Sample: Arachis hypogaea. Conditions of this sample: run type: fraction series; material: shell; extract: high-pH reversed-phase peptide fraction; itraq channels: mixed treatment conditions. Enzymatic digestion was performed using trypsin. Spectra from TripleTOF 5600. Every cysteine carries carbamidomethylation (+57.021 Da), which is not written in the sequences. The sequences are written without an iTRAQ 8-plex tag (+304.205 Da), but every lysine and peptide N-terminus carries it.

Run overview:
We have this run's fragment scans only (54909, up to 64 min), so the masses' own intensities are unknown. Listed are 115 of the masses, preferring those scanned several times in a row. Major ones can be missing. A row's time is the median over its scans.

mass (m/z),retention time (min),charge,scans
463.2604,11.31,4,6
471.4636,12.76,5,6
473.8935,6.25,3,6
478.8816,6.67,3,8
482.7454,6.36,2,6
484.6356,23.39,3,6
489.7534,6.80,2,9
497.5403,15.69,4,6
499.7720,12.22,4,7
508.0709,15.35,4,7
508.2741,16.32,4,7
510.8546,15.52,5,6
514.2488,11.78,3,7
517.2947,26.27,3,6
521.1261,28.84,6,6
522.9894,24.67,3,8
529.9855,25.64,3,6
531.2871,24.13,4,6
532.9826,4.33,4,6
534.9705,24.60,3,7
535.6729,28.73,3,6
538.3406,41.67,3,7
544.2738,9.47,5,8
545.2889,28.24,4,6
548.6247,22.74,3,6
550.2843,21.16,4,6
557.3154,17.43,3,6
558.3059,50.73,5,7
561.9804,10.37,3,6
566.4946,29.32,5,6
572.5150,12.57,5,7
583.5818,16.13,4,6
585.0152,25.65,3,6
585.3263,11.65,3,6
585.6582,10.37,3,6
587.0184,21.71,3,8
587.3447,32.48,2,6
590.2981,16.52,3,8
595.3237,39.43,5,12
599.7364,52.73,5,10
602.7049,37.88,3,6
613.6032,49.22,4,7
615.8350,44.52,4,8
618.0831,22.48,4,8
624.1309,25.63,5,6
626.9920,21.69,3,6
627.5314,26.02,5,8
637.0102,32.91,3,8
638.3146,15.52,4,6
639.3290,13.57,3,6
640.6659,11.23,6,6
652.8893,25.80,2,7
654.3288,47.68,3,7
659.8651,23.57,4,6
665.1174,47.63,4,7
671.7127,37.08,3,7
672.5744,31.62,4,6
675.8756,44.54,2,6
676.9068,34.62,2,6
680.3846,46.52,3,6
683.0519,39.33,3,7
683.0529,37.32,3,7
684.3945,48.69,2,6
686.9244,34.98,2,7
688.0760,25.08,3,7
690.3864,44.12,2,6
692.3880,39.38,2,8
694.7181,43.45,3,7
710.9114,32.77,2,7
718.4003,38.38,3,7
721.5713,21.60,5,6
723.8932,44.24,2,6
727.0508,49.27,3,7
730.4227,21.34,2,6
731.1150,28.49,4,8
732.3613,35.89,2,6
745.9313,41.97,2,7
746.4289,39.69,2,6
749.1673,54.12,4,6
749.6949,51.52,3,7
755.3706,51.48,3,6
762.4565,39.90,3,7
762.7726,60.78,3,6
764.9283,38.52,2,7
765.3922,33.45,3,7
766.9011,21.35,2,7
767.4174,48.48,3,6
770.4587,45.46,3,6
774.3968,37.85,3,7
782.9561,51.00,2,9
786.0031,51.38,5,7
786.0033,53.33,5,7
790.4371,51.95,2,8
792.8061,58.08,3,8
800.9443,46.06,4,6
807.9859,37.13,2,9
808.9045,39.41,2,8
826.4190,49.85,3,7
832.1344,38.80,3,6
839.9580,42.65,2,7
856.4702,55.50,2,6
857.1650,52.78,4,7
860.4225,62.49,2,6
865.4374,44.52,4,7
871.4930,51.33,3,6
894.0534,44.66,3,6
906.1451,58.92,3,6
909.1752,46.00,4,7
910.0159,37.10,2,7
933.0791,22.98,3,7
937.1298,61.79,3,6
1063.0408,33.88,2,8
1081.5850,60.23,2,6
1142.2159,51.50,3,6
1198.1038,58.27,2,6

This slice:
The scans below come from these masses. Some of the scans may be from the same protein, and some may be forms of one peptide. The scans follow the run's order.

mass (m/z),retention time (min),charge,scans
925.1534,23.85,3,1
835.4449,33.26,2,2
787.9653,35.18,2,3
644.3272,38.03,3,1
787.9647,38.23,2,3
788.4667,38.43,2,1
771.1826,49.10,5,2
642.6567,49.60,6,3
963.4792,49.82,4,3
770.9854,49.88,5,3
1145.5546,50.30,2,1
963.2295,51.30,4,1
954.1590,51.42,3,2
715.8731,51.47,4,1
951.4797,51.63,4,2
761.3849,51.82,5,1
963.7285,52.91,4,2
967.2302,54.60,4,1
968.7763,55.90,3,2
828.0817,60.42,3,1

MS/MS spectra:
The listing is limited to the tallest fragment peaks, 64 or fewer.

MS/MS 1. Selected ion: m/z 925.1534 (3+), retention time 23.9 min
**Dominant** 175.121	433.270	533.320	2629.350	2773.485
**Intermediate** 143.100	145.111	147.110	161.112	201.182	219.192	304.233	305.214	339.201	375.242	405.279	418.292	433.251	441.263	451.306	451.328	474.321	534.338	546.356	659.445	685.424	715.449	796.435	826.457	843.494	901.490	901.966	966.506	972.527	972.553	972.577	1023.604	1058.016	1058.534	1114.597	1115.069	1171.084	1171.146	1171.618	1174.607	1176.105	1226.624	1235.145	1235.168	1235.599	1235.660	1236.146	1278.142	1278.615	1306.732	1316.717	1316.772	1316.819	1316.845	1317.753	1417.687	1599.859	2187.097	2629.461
Proposed peptide: QILQNLRGENESDEQGAIVTVR
Certainty: confident, 99%
Peak annotations:
y1	175.12
y3	375.24
y7	715.45
y8	843.49
y9	972.55
y11	1174.61
y13	1417.69
y19++	1058.02
b1	433.27
b2	546.36
b3	659.45
b11	1599.86
b16++	1058.53
b17	2187.10
a1	405.28
precursor	2773.49
cleaved tag	305.21

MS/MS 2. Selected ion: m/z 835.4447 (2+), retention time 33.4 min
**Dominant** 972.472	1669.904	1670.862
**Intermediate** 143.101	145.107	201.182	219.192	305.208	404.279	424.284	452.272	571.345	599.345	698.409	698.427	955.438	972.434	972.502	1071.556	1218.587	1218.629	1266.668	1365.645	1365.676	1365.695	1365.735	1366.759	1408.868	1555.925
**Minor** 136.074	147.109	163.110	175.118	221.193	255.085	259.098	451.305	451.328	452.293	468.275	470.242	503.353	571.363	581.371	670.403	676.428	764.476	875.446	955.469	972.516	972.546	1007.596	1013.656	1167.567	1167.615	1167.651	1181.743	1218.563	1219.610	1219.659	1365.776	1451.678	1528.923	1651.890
Proposed peptide: FFVPPFQQSP(+15.99)R
Certainty: tentative, 55%
Runners-up: FFVPP(+15.99)FQQSPR [doubtful, 15%]
The site of the modification is ambiguous.
Peak annotations, assuming the first:
y1	175.12
y7	875.45
y8	972.50
y9	1071.56
y10	1218.63
b2	599.35
b3	698.43
b7	1167.65
y8-NH3	955.47
b9-NH3	1365.70
a1	424.28
a2	571.36
precursor	1669.90

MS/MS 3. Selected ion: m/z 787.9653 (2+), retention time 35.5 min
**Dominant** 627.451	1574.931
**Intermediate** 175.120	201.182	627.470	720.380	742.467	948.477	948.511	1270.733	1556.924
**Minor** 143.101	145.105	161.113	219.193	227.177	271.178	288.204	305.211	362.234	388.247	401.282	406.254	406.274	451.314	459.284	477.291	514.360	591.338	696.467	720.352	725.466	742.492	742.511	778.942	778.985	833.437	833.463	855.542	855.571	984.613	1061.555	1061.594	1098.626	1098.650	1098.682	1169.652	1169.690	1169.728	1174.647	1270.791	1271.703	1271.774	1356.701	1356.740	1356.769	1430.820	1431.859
Proposed peptide: TANELN(+0.98)LLILR
Certainty: confident, 99%
Peak annotations:
y1	175.12
y2	288.20
y3	401.28
y5	627.45
y6	742.49
y7	855.57
y8	984.61
y9	1098.65
y10	1169.69
b1	406.25
b2	477.29
b3	591.34
b4	720.38
b5	833.46
b6	948.48
b7	1061.59
b8	1174.65
y2-NH3	271.18
y6-NH3	725.47
b2-H2O	459.28
b9-NH3	1270.73
precursor	1574.93
cleaved tag	305.21

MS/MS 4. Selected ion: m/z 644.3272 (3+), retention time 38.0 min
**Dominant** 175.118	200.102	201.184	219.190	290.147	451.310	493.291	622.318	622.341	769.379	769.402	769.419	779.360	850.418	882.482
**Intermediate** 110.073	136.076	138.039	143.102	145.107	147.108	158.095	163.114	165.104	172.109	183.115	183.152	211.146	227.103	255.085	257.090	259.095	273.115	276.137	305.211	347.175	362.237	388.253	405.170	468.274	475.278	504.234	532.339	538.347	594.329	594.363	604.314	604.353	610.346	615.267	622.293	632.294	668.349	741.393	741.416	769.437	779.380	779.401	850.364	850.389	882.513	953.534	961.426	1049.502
Proposed peptide: TSEFLAQAFQVDDR
Certainty: confident, 99%
Peak annotations:
y1	175.12
y2	290.15
y3	405.17
y4	504.23
y5	632.29
y6	779.36
y7	850.42
y9	1049.50
b2	493.29
b3	622.34
b4	769.40
b5	882.48
b6	953.53
y1-NH3	158.10
y2-NH3	273.12
y5-NH3	615.27
y8-NH3	961.43
b2-H2O	475.28
b3-H2O	604.31
a3	594.33
AQ-CO internal	172.11
AQ internal	200.10
cleaved tag	305.21

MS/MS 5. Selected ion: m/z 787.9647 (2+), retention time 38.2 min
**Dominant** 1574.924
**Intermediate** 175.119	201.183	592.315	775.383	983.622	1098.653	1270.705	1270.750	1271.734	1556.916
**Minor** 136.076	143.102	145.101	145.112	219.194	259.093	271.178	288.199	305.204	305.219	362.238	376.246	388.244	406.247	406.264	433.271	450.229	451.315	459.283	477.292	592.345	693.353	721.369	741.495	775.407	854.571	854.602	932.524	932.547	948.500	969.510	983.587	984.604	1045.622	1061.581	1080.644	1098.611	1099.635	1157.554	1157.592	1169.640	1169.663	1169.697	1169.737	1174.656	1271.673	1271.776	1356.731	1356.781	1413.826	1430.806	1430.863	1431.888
Same precursor as scan 3, but 3 min later. A modification may sit on another residue here, which would move the fragments between the two sites. Recurring here: that scan's b1, b2, b7, b8, y1, y2, y9 and y10.
Proposed peptide: TAN(+0.98)ELNLLILR
Certainty: confident, 99%
Peak annotations:
y1	175.12
y2	288.20
y6	741.50
y7	854.57
y8	983.62
y9	1098.65
y10	1169.70
b1	406.26
b2	477.29
b3	592.32
b4	721.37
b6	948.50
b7	1061.58
b8	1174.66
y2-NH3	271.18
y9-H2O	1080.64
b2-H2O	459.28
b9-NH3	1270.71

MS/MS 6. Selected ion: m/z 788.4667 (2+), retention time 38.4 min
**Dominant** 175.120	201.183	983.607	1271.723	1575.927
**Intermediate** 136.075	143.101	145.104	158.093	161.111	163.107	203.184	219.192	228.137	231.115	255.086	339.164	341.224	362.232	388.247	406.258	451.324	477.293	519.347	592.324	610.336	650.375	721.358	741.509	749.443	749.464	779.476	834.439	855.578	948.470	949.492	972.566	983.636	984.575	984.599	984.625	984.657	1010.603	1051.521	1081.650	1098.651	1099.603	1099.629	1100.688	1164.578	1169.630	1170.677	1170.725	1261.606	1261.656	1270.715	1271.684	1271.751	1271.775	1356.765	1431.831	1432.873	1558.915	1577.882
Proposed peptide: TAN(+0.98)ELNLLILR isolated at M+1
Certainty: leaning, 70%
Runners-up: TAN(+0.98)ELN(+0.98)LLILR [doubtful, 20%]
The extra dalton could be deamidation or an isotope peak.
Peak annotations, assuming the first:
y1	175.12
y6	741.51
y8	983.64
y9	1098.65
b1	406.26
b2	477.29
b3	592.32
b4	721.36
b5	834.44
y1-NH3	158.09
b9-NH3	1270.72
precursor-NH3++	779.48
b9-NH3 iso1	1271.72

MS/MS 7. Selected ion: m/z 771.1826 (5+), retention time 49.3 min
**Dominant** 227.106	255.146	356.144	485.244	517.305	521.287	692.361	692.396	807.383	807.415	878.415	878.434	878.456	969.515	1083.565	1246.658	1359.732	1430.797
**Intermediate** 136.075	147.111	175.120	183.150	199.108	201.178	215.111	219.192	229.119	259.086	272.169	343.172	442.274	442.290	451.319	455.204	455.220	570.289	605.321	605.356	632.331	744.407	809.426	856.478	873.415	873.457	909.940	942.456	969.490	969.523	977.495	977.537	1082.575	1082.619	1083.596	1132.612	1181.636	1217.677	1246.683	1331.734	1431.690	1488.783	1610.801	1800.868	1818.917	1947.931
Proposed peptide: TDSRPSIANLAGEN(+0.98)SFIDNLPEEVVAN(+0.98)SYGLPR
Certainty: tentative, 55%
Runners-up: TDSRPSIANLAGENSFIDNLPEEVVAN(+0.98)SYGLPR isolated at M+1 [doubtful, 10%]; TDSRPSIANLAGENSFIDN(+0.98)LPEEVVAN(+0.98)SYGLPR [doubtful, 10%]
Peak annotations, assuming the first:
y1	175.12
y2	272.17
y4	442.27
y6	692.36
y7	807.42
y8	878.43
y9	977.50
y13	1431.69
b2	521.29
b8	1132.61
b9	1246.66
b10	1359.73
b11	1430.80
b12++	744.41
b15	1818.92
b15++	909.94
y2-NH3	255.15
b15-H2O	1800.87
b16-H2O	1947.93
PEE internal	356.14
Imm-Y	136.08

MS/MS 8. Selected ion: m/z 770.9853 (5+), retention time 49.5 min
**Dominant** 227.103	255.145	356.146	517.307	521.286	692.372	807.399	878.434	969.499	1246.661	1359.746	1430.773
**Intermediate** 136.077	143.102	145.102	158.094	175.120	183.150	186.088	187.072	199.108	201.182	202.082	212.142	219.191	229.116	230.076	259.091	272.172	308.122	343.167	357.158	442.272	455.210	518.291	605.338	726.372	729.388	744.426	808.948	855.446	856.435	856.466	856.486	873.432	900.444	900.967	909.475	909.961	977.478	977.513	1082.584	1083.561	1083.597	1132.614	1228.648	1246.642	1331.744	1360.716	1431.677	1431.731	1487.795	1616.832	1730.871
Proposed peptide: TDSRPSIANLAGENSFIDNLPEEVVAN(+0.98)SYGLPR
Certainty: confident, 99%
Peak annotations:
y1	175.12
y2	272.17
y4	442.27
y5	605.34
y6	692.37
y7	807.40
y8	878.43
y9	977.51
y13	1431.73
b2	521.29
b8	1132.61
b9	1246.66
b10	1359.75
b11	1430.77
b12	1487.80
b13	1616.83
b14	1730.87
b15++	909.48
y1-NH3	158.09
y2-NH3	255.15
b9-H2O	1228.65
b15-NH3++	900.97
AN internal	186.09
GE internal	187.07
PE-CO internal	199.11
NS internal	202.08
PE internal	227.10
ID internal	229.12
DN internal	230.08
EE internal	259.09
SYG internal	308.12
PEE internal	356.15
PEEV internal	455.21
Imm-Y	136.08

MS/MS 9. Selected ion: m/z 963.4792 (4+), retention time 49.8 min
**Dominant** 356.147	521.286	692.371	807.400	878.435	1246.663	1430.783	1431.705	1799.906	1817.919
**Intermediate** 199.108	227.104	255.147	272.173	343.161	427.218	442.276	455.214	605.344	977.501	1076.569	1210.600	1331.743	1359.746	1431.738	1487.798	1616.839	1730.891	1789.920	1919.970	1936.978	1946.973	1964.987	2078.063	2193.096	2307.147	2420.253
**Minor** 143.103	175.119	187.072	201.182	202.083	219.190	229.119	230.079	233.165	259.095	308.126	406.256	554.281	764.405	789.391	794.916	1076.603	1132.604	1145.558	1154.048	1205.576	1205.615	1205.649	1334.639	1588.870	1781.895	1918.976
The same neutral mass as scan 8, at another charge and at about the same time. Shared peaks include scan 8's y2, y4, y5, y6, y7, y8, y9 and y13.
Proposed peptide: TDSRPSIANLAGENSFIDNLPEEVVAN(+0.98)SYGLPR
Certainty: confident, 99%
Peak annotations:
y1	175.12
y2	272.17
y4	442.28
y5	605.34
y6	692.37
y7	807.40
y8	878.44
y9	977.50
y10	1076.57
y11	1205.62
y12	1334.64
y13	1431.71
b1	406.26
b2	521.29
b8	1132.60
b9	1246.66
b10	1359.75
b11	1430.78
b12	1487.80
b13	1616.84
b14	1730.89
b15	1817.92
b16	1964.99
b17	2078.06
b18	2193.10
b19	2307.15
b20	2420.25
b20++	1210.60
y2-NH3	255.15
y7-H2O	789.39
b15-H2O	1799.91
b16-H2O	1946.97
b19-NH3++	1145.56
b31-NH3++	1781.90
a10	1331.74
a15	1789.92
GE internal	187.07
NS internal	202.08
ID internal	229.12
IDN internal	343.16
PEE internal	356.15
PEEV internal	455.21
PEEVV internal	554.28

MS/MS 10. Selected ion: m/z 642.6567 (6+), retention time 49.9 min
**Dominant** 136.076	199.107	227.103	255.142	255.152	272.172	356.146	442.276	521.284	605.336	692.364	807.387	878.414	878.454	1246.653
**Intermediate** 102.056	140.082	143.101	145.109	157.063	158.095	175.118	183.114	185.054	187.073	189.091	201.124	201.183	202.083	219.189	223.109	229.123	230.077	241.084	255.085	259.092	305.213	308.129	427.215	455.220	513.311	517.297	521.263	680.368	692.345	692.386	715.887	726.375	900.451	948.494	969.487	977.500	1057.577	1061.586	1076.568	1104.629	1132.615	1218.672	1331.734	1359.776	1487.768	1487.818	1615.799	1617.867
Same neutral mass as scan 8, in a different charge state and at about the same time. The peaks in common include that scan's b12, y1, y2, y4, y5, y6, y7 and y9.
Proposed peptide: TDSRPSIANLAGENSFIDNLPEEVVAN(+0.98)SYGLPR
Certainty: confident, 98%
Peak annotations:
y1	175.12
y2	272.17
y4	442.28
y5	605.34
y6	692.36
y7	807.39
y9	977.50
y10	1076.57
b2	521.28
b6	948.49
b7	1061.59
b8	1132.62
b9	1246.65
b10	1359.78
b10++	680.37
b11++	715.89
b12	1487.82
y1-NH3	158.10
y2-NH3	255.14
y16-H2O++	878.41
b15-H2O++	900.45
a8	1104.63
a9	1218.67
PE-CO internal	199.11
NS internal	202.08
PE internal	227.10
DN internal	230.08
EE internal	259.09
PEE internal	356.15
Imm-E	102.06
Imm-Y	136.08
cleaved tag	305.21

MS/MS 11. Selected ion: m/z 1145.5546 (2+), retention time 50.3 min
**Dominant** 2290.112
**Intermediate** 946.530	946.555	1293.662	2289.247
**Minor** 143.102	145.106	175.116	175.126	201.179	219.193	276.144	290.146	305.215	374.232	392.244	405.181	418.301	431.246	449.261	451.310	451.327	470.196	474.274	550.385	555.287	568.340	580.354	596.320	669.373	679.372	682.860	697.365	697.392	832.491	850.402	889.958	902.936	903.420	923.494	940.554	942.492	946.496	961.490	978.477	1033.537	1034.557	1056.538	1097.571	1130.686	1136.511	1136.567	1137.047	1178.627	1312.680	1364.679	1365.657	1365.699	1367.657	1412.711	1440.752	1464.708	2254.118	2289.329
Proposed peptide: SGFTPEFLEQAFQVDDR
Certainty: fairly confident, 85%
Peak annotations:
y1	175.12
y2	290.15
y7	850.40
y8	978.48
y11	1367.66
b1	392.24
b2	449.26
b4	697.39
b6	923.49
b9	1312.68
b10	1440.75
b4-H2O	679.37
a3	568.34
precursor-H2O++	1136.57
precursor-NH3++	1137.05
cleaved tag	305.22

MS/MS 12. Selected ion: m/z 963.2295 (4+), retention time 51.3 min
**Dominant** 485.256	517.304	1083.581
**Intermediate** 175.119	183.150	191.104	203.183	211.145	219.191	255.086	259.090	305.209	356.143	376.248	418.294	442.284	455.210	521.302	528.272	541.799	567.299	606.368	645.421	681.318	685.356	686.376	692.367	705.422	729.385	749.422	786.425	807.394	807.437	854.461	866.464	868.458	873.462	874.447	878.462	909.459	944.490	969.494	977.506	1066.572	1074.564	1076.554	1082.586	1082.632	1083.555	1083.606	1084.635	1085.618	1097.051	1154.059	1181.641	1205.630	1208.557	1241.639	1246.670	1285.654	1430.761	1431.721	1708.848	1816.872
Compared with scan 9, this peptide measures about 1.00 Da lighter. The peaks in common include that scan's b9, b11, y1, y4 and y6.
Proposed peptide: TDSRPSIANLAGENSFIDNLPEEVVANSYGLPR
Certainty: tentative, 60%
Peak annotations:
y1	175.12
y4	442.28
y6	692.37
b9	1246.67
b11	1430.76
b15++	909.46
b18++	1097.05
b19++	1154.06
cleaved tag	305.21

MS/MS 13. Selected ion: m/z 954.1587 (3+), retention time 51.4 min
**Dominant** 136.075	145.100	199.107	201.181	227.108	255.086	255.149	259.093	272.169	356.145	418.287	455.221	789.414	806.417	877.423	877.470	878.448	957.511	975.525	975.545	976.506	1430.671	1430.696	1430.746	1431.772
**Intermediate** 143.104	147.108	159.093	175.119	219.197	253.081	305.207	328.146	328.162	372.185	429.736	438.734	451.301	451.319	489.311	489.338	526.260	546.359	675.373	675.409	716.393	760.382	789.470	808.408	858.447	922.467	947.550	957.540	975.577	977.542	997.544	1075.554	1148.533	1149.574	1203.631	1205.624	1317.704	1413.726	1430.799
Proposed peptide: LAGENSVIDNLPEEVVANSYGLPR
Certainty: fairly confident, 90%
Peak annotations:
y1	175.12
y2	272.17
y7	806.42
y8	877.47
y9	976.51
y13	1430.75
b2	489.34
b3	546.36
b4	675.41
b7	975.55
b9	1203.63
b10	1317.70
b11	1430.80
y2-NH3	255.15
y16-NH3++	878.45
y21-NH3++	1149.57
b6-H2O	858.45
b7-H2O	957.54
b11-NH3	1413.73
a7	947.55
PEE internal	356.15
Imm-Y	136.08

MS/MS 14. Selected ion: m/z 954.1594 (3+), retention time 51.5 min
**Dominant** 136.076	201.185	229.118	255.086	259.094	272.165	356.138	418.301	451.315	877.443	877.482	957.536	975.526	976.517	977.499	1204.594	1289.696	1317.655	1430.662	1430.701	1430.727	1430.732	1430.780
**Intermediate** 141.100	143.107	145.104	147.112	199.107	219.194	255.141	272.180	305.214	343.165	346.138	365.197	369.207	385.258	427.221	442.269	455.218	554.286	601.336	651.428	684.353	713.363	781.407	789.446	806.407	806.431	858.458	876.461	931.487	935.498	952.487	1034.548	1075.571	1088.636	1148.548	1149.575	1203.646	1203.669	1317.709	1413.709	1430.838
The same precursor as scan 13 and at about the same time. Shared peaks include scan 13's b7, b9, b10, b11, y7, y9 and y13.
Proposed peptide: LAGENSVIDNLPEEVVANSYGLPR
Certainty: confident, 99%
Peak annotations:
y3	385.26
y4	442.27
y7	806.41
y8	877.44
y9	976.52
y10	1075.57
y13	1430.73
b1	418.30
b5	789.45
b6	876.46
b7	975.53
b8	1088.64
b9	1203.65
b10	1317.71
b11	1430.78
y2-NH3	255.14
y13-NH3	1413.71
y21-NH3++	1149.58
b6-H2O	858.46
b7-H2O	957.54
a10	1289.70
Imm-Y	136.08

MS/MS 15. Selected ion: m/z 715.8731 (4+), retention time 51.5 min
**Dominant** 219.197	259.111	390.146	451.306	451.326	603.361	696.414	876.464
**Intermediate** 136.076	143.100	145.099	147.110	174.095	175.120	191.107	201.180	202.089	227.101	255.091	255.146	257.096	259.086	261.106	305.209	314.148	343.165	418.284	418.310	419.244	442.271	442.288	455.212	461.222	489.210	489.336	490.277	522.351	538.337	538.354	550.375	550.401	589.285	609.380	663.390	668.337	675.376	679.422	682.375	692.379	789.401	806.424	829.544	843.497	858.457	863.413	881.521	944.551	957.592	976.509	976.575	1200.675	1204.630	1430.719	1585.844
The same neutral mass as scan 14, in a different charge state and at about the same time. Recurring here: scan 14's b6, y4, y7, y9 and y13.
Proposed peptide: LAGENSVIDNLPEEVVANSYGLPR
Certainty: fairly confident, 90%
Peak annotations:
y1	175.12
y4	442.27
y6	692.38
y7	806.42
y9	976.51
y11	1204.63
y13	1430.72
b2	489.34
b6	876.46
y2-NH3	255.15
y7-NH3	789.40
b6-H2O	858.46
Imm-Y	136.08

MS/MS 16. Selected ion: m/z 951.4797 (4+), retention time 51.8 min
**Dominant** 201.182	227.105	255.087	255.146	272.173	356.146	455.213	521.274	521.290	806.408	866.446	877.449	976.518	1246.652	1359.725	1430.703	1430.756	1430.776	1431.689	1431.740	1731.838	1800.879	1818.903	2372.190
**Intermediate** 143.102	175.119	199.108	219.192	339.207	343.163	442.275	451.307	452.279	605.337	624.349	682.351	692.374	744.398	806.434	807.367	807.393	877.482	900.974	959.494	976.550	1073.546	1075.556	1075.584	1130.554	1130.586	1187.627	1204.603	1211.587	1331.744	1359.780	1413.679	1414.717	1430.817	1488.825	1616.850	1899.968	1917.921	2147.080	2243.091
Against scan 15, this peptide measures about 942.43 Da heavier. The peaks in common include scan 15's y1, y4, y6, y7, y9 and y13. Moved by the same mass: that scan's b6 to 1818.90 (b15 here).
Proposed peptide: TDSRPSIANLAGEN(+0.98)SVIDNLPEEVVANSYGLPR
Certainty: confident, 98%
Peak annotations:
y1	175.12
y2	272.17
y4	442.28
y5	605.34
y6	692.37
y7	806.41
y8	877.45
y9	976.52
y10	1075.58
y13	1430.70
b2	521.29
b9	1246.65
b10	1359.78
b11	1430.78
b12++	744.40
b13	1616.85
b14++	866.45
b15	1818.90
b16++	959.49
b18++	1073.55
b19++	1130.59
y2-NH3	255.15
y11-NH3	1187.63
y13-NH3	1413.68
b15-H2O	1800.88
b16-H2O	1899.97
b19-NH3	2243.09
a10	1331.74
IDN internal	343.16
PEE internal	356.15
PEEV internal	455.21

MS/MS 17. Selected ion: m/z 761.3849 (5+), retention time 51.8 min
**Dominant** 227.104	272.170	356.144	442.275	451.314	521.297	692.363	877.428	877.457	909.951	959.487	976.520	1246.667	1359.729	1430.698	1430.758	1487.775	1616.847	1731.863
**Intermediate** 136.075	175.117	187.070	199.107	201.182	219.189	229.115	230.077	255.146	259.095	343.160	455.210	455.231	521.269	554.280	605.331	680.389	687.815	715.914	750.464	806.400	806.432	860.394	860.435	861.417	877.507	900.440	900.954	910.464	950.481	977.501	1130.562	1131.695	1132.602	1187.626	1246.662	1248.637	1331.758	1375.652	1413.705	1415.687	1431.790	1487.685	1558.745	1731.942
Same neutral mass as scan 16, in a different charge state and at about the same time. The peaks in common include that scan's y2, y4, y5, y6, y7, y8, y9 and y13.
Proposed peptide: TDSRPSIANLAGEN(+0.98)SVIDNLPEEVVANSYGLPR
Certainty: fairly confident, 95%
Peak annotations:
y1	175.12
y2	272.17
y4	442.28
y5	605.33
y6	692.36
y7	806.40
y8	877.46
y9	976.52
y13	1430.70
b2	521.30
b8	1132.60
b9	1246.67
b10	1359.73
b10++	680.39
b11	1430.76
b12	1487.78
b13	1616.85
b14	1731.86
b15++	909.95
b16++	959.49
b19++	1130.56
y2-NH3	255.15
y8-NH3	860.44
y11-NH3	1187.63
y13-NH3	1413.71
b15-H2O++	900.95
b16-H2O++	950.48
GE internal	187.07
ID internal	229.12
DN internal	230.08
IDN internal	343.16
PEE internal	356.14
PEEV internal	455.21
PEEVV internal	554.28
Imm-Y	136.08

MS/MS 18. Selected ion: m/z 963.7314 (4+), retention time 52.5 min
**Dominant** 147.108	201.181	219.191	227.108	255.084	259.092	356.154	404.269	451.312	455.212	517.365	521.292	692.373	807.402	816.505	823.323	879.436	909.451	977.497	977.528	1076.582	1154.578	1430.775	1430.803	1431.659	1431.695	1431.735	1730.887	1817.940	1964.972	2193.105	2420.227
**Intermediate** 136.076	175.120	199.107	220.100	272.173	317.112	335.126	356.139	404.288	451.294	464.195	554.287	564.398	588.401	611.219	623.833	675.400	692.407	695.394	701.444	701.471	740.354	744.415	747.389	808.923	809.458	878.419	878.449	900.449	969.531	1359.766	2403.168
Against scan 10, this peptide measures about 1.00 Da heavier. The peaks in common include scan 10's b2, b10, y1, y2, y6, y7, y9 and y10.
Proposed peptide: TDSRPSIANLAGENSFIDN(+0.98)LPEEVVAN(+0.98)SYGLPR
Certainty: tentative, 60%
Runners-up: TDSRPSIANLAGENSFIDNLPEEVVAN(+0.98)SYGLPR isolated at M+1 [doubtful, 25%]; TDSRPSIANLAGEN(+0.98)SFIDNLPEEVVAN(+0.98)SYGLPR [doubtful, 10%]
Peak annotations, assuming the first:
y1	175.12
y2	272.17
y6	692.37
y7	807.40
y8	878.45
y9	977.50
y10	1076.58
y13	1431.70
b2	521.29
b9++	623.83
b10	1359.77
b11	1430.80
b12++	744.42
b13++	808.92
b14	1730.89
b15	1817.94
b15++	909.45
b16	1964.97
b18	2193.11
b19++	1154.58
b4-NH3	747.39
b15-H2O++	900.45
b20-H2O	2403.17
N(+0.98)LPE internal	455.21
PEEVV internal	554.29
Imm-Y	136.08

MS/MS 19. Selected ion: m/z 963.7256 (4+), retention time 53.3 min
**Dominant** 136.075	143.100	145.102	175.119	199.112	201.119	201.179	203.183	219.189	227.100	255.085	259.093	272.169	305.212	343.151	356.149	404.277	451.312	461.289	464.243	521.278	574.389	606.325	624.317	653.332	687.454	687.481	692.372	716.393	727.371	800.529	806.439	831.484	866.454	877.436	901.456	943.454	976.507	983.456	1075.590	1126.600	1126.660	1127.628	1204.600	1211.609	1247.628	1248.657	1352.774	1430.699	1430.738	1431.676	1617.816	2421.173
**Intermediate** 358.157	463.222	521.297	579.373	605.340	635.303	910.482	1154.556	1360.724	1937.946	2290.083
Proposed peptide: TDSRPSIAN(+0.98)LAGENSFIDN(+0.98)LPEEVVANSYGLPR
Certainty: tentative, 45%
Runners-up: TDSRPSIAN(+0.98)LAGENSFIDNLPEEVVANSYGLPR isolated at M+1 [doubtful, 25%]; TDSRPSIAN(+0.98)LAGEN(+0.98)SFIDNLPEEVVANSYGLPR [doubtful, 10%]
Peak annotations, assuming the first:
y1	175.12
y2	272.17
y5	605.34
y6	692.37
y8	877.44
y9	976.51
y10	1075.59
y13	1430.74
y22	2421.17
b2	521.28
b10	1360.72
b11++	716.39
b13	1617.82
b14++	866.45
b20++	1211.61
b15-NH3++	901.46
Imm-Y	136.08
cleaved tag	305.21

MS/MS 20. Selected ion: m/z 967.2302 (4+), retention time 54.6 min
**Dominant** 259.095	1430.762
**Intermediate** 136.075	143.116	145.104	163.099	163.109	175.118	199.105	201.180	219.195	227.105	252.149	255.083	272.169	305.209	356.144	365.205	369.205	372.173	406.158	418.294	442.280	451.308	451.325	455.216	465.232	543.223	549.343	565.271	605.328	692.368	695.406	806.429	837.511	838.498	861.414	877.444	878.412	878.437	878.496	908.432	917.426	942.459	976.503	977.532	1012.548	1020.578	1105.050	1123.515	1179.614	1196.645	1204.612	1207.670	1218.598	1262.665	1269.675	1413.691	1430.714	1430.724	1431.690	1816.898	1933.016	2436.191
Proposed peptide: TDSRP(+15.99)SIANLAGENSFIDNLPEEVVANSYGLPR
Certainty: doubtful, 35%
Peak annotations:
y1	175.12
y2	272.17
y4	442.28
y5	605.33
y6	692.37
y7	806.43
y8	877.44
y9	976.50
y11	1204.61
y13	1430.72
b9	1262.67
b18++	1105.05
b20	2436.19
b20++	1218.60
y13-NH3	1413.69
y16-NH3++	878.44
b15-NH3	1816.90
PEE internal	356.14
Imm-Y	136.08
cleaved tag	305.21

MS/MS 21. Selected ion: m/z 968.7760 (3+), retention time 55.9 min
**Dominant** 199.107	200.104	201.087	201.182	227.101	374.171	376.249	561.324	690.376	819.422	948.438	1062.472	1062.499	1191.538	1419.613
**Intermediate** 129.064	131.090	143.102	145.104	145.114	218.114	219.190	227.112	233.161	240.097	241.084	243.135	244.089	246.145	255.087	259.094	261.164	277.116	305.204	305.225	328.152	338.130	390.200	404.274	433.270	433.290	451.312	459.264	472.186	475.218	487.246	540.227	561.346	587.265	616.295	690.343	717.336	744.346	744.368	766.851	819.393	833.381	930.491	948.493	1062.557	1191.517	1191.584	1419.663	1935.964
Proposed peptide: AGQEEENEGGNIFSGFTPEFLEQA
Certainty: fairly confident, 90%
Peak annotations:
y2	218.11
b1	376.25
b2	433.27
b3	561.32
b4	690.38
b5	819.42
b7	1062.50
b8	1191.54
b11	1419.61
y2-H2O	200.10
y2-NH3	201.09
TPE internal	328.15
PEF internal	374.17
EFL internal	390.20
FTPE internal	475.22
PEFLE internal	616.30

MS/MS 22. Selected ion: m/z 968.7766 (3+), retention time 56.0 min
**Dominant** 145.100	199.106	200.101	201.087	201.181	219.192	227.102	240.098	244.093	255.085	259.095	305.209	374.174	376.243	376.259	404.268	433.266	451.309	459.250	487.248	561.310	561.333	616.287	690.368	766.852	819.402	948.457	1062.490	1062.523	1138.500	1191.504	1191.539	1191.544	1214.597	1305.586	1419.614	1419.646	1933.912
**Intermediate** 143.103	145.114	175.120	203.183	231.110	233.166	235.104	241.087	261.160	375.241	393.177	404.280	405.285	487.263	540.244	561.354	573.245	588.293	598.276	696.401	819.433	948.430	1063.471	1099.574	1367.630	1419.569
Same precursor as scan 21 and at about the same time. The peaks in common include scan 21's b1, b2, b3, b4, b7, b8 and b11.
Proposed peptide: AGQEEENEGGNIFSGFTPEFLEQA
Certainty: fairly confident, 90%
Peak annotations:
b1	376.24
b2	433.27
b3	561.33
b4	690.37
b5	819.40
b6	948.46
b7	1062.49
b8	1191.54
b10	1305.59
b11	1419.61
y2-H2O	200.10
y2-NH3	201.09
EGG internal	244.09
PEFL internal	487.25
cleaved tag	305.21

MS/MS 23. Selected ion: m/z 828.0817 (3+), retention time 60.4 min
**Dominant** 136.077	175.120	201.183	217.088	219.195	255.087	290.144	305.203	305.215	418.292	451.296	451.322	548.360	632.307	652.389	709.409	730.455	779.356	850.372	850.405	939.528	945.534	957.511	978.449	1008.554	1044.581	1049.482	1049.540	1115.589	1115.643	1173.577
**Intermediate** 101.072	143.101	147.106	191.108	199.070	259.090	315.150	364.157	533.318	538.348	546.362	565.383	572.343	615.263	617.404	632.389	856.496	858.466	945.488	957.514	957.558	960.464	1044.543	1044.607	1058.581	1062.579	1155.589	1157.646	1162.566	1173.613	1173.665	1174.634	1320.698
Relative to scan 4, this peptide measures about 551.26 Da heavier. Shared peaks include scan 4's y1, y2, y5, y6, y7 and y9. Shifted by that mass: scan 4's b3 to 1173.61 (b8 here).
Proposed peptide: IFSGFTSEFLAQAFQVDDR
Certainty: confident, 99%
Peak annotations:
y1	175.12
y2	290.14
y5	632.31
y6	779.36
y7	850.41
y8	978.45
y9	1049.48
y10	1162.57
b1	418.29
b3	652.39
b4	709.41
b5	856.50
b6	957.51
b7	1044.58
b8	1173.61
b9	1320.70
y5-NH3	615.26
y8-H2O	960.46
b6-H2O	939.53
b8-H2O	1155.59
Imm-Q	101.07

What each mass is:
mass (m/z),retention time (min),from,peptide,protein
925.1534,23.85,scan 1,QILQNLRGENESDEQGAIVTVR,a variant or close relative of Cupin type-1 domain-containing protein (A0A445CPR7)
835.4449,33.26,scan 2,FFVPPFQQSP(+15.99)R (uncertain),"a variant or close relative of Cupin type-1 domain-containing protein (A0A445CPR7), if the peptide is right"
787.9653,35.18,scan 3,TANELN(+0.98)LLILR,a variant or close relative of Cupin type-1 domain-containing protein (A0A445CPR7)
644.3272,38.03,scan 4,TSEFLAQAFQVDDR,a variant or close relative of Cupin type-1 domain-containing protein (A0A445CPR7)
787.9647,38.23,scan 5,TAN(+0.98)ELNLLILR,a variant or close relative of Cupin type-1 domain-containing protein (A0A445CPR7)
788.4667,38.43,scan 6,TAN(+0.98)ELNLLILR isolated at M+1 (uncertain),a variant or close relative of Cupin type-1 domain-containing protein (A0A445CPR7)
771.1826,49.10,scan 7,TDSRPSIANLAGEN(+0.98)SFIDNLPEEVVAN(+0.98)SYGLPR (uncertain),"a variant or close relative of Cupin type-1 domain-containing protein (A0A445CPR7), if the peptide is right"
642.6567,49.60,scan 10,TDSRPSIANLAGENSFIDNLPEEVVAN(+0.98)SYGLPR,a variant or close relative of Cupin type-1 domain-containing protein (A0A445CPR7)
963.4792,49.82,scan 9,TDSRPSIANLAGENSFIDNLPEEVVAN(+0.98)SYGLPR,a variant or close relative of Cupin type-1 domain-containing protein (A0A445CPR7)
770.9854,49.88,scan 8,TDSRPSIANLAGENSFIDNLPEEVVAN(+0.98)SYGLPR,a variant or close relative of Cupin type-1 domain-containing protein (A0A445CPR7)
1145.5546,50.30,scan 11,SGFTPEFLEQAFQVDDR,a variant or close relative of Cupin type-1 domain-containing protein (A0A445CPR7)
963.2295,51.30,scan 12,TDSRPSIANLAGENSFIDNLPEEVVANSYGLPR (uncertain),"a variant or close relative of Cupin type-1 domain-containing protein (A0A445CPR7), if the peptide is right"
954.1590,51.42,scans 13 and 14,LAGENSVIDNLPEEVVANSYGLPR,a variant or close relative of Cupin type-1 domain-containing protein (A0A445CPR7)
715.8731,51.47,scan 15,LAGENSVIDNLPEEVVANSYGLPR,a variant or close relative of Cupin type-1 domain-containing protein (A0A445CPR7)
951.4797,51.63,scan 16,TDSRPSIANLAGEN(+0.98)SVIDNLPEEVVANSYGLPR,a variant or close relative of Cupin type-1 domain-containing protein (A0A445CPR7)
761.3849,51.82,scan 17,TDSRPSIANLAGEN(+0.98)SVIDNLPEEVVANSYGLPR,a variant or close relative of Cupin type-1 domain-containing protein (A0A445CPR7)
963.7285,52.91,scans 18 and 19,TDSRPSIANLAGENSFIDN(+0.98)LPEEVVAN(+0.98)SYGLPR (modification uncertain),a variant or close relative of Cupin type-1 domain-containing protein (A0A445CPR7)
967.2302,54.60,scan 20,TDSRP(+15.99)SIANLAGENSFIDNLPEEVVANSYGLPR (only a guess),"a variant or close relative of Cupin type-1 domain-containing protein (A0A445CPR7), if the peptide is right"
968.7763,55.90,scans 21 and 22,AGQEEENEGGNIFSGFTPEFLEQA,a variant or close relative of Cupin type-1 domain-containing protein (A0A445CPR7)
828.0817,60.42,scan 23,IFSGFTSEFLAQAFQVDDR,a variant or close relative of Cupin type-1 domain-containing protein (A0A445CPR7)

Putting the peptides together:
- Scans 1, 3, 4, 5, 6, 8, 9, 10, 11, 13, 14, 15, 16, 17, 18, 21, 22 and 23: 9 peptides of Cupin type-1 domain-containing protein (Ahy_A06g027766, A0A445CPR7) or of its close relatives. Scans 2, 7, 12, 19 and 20 may belong here too.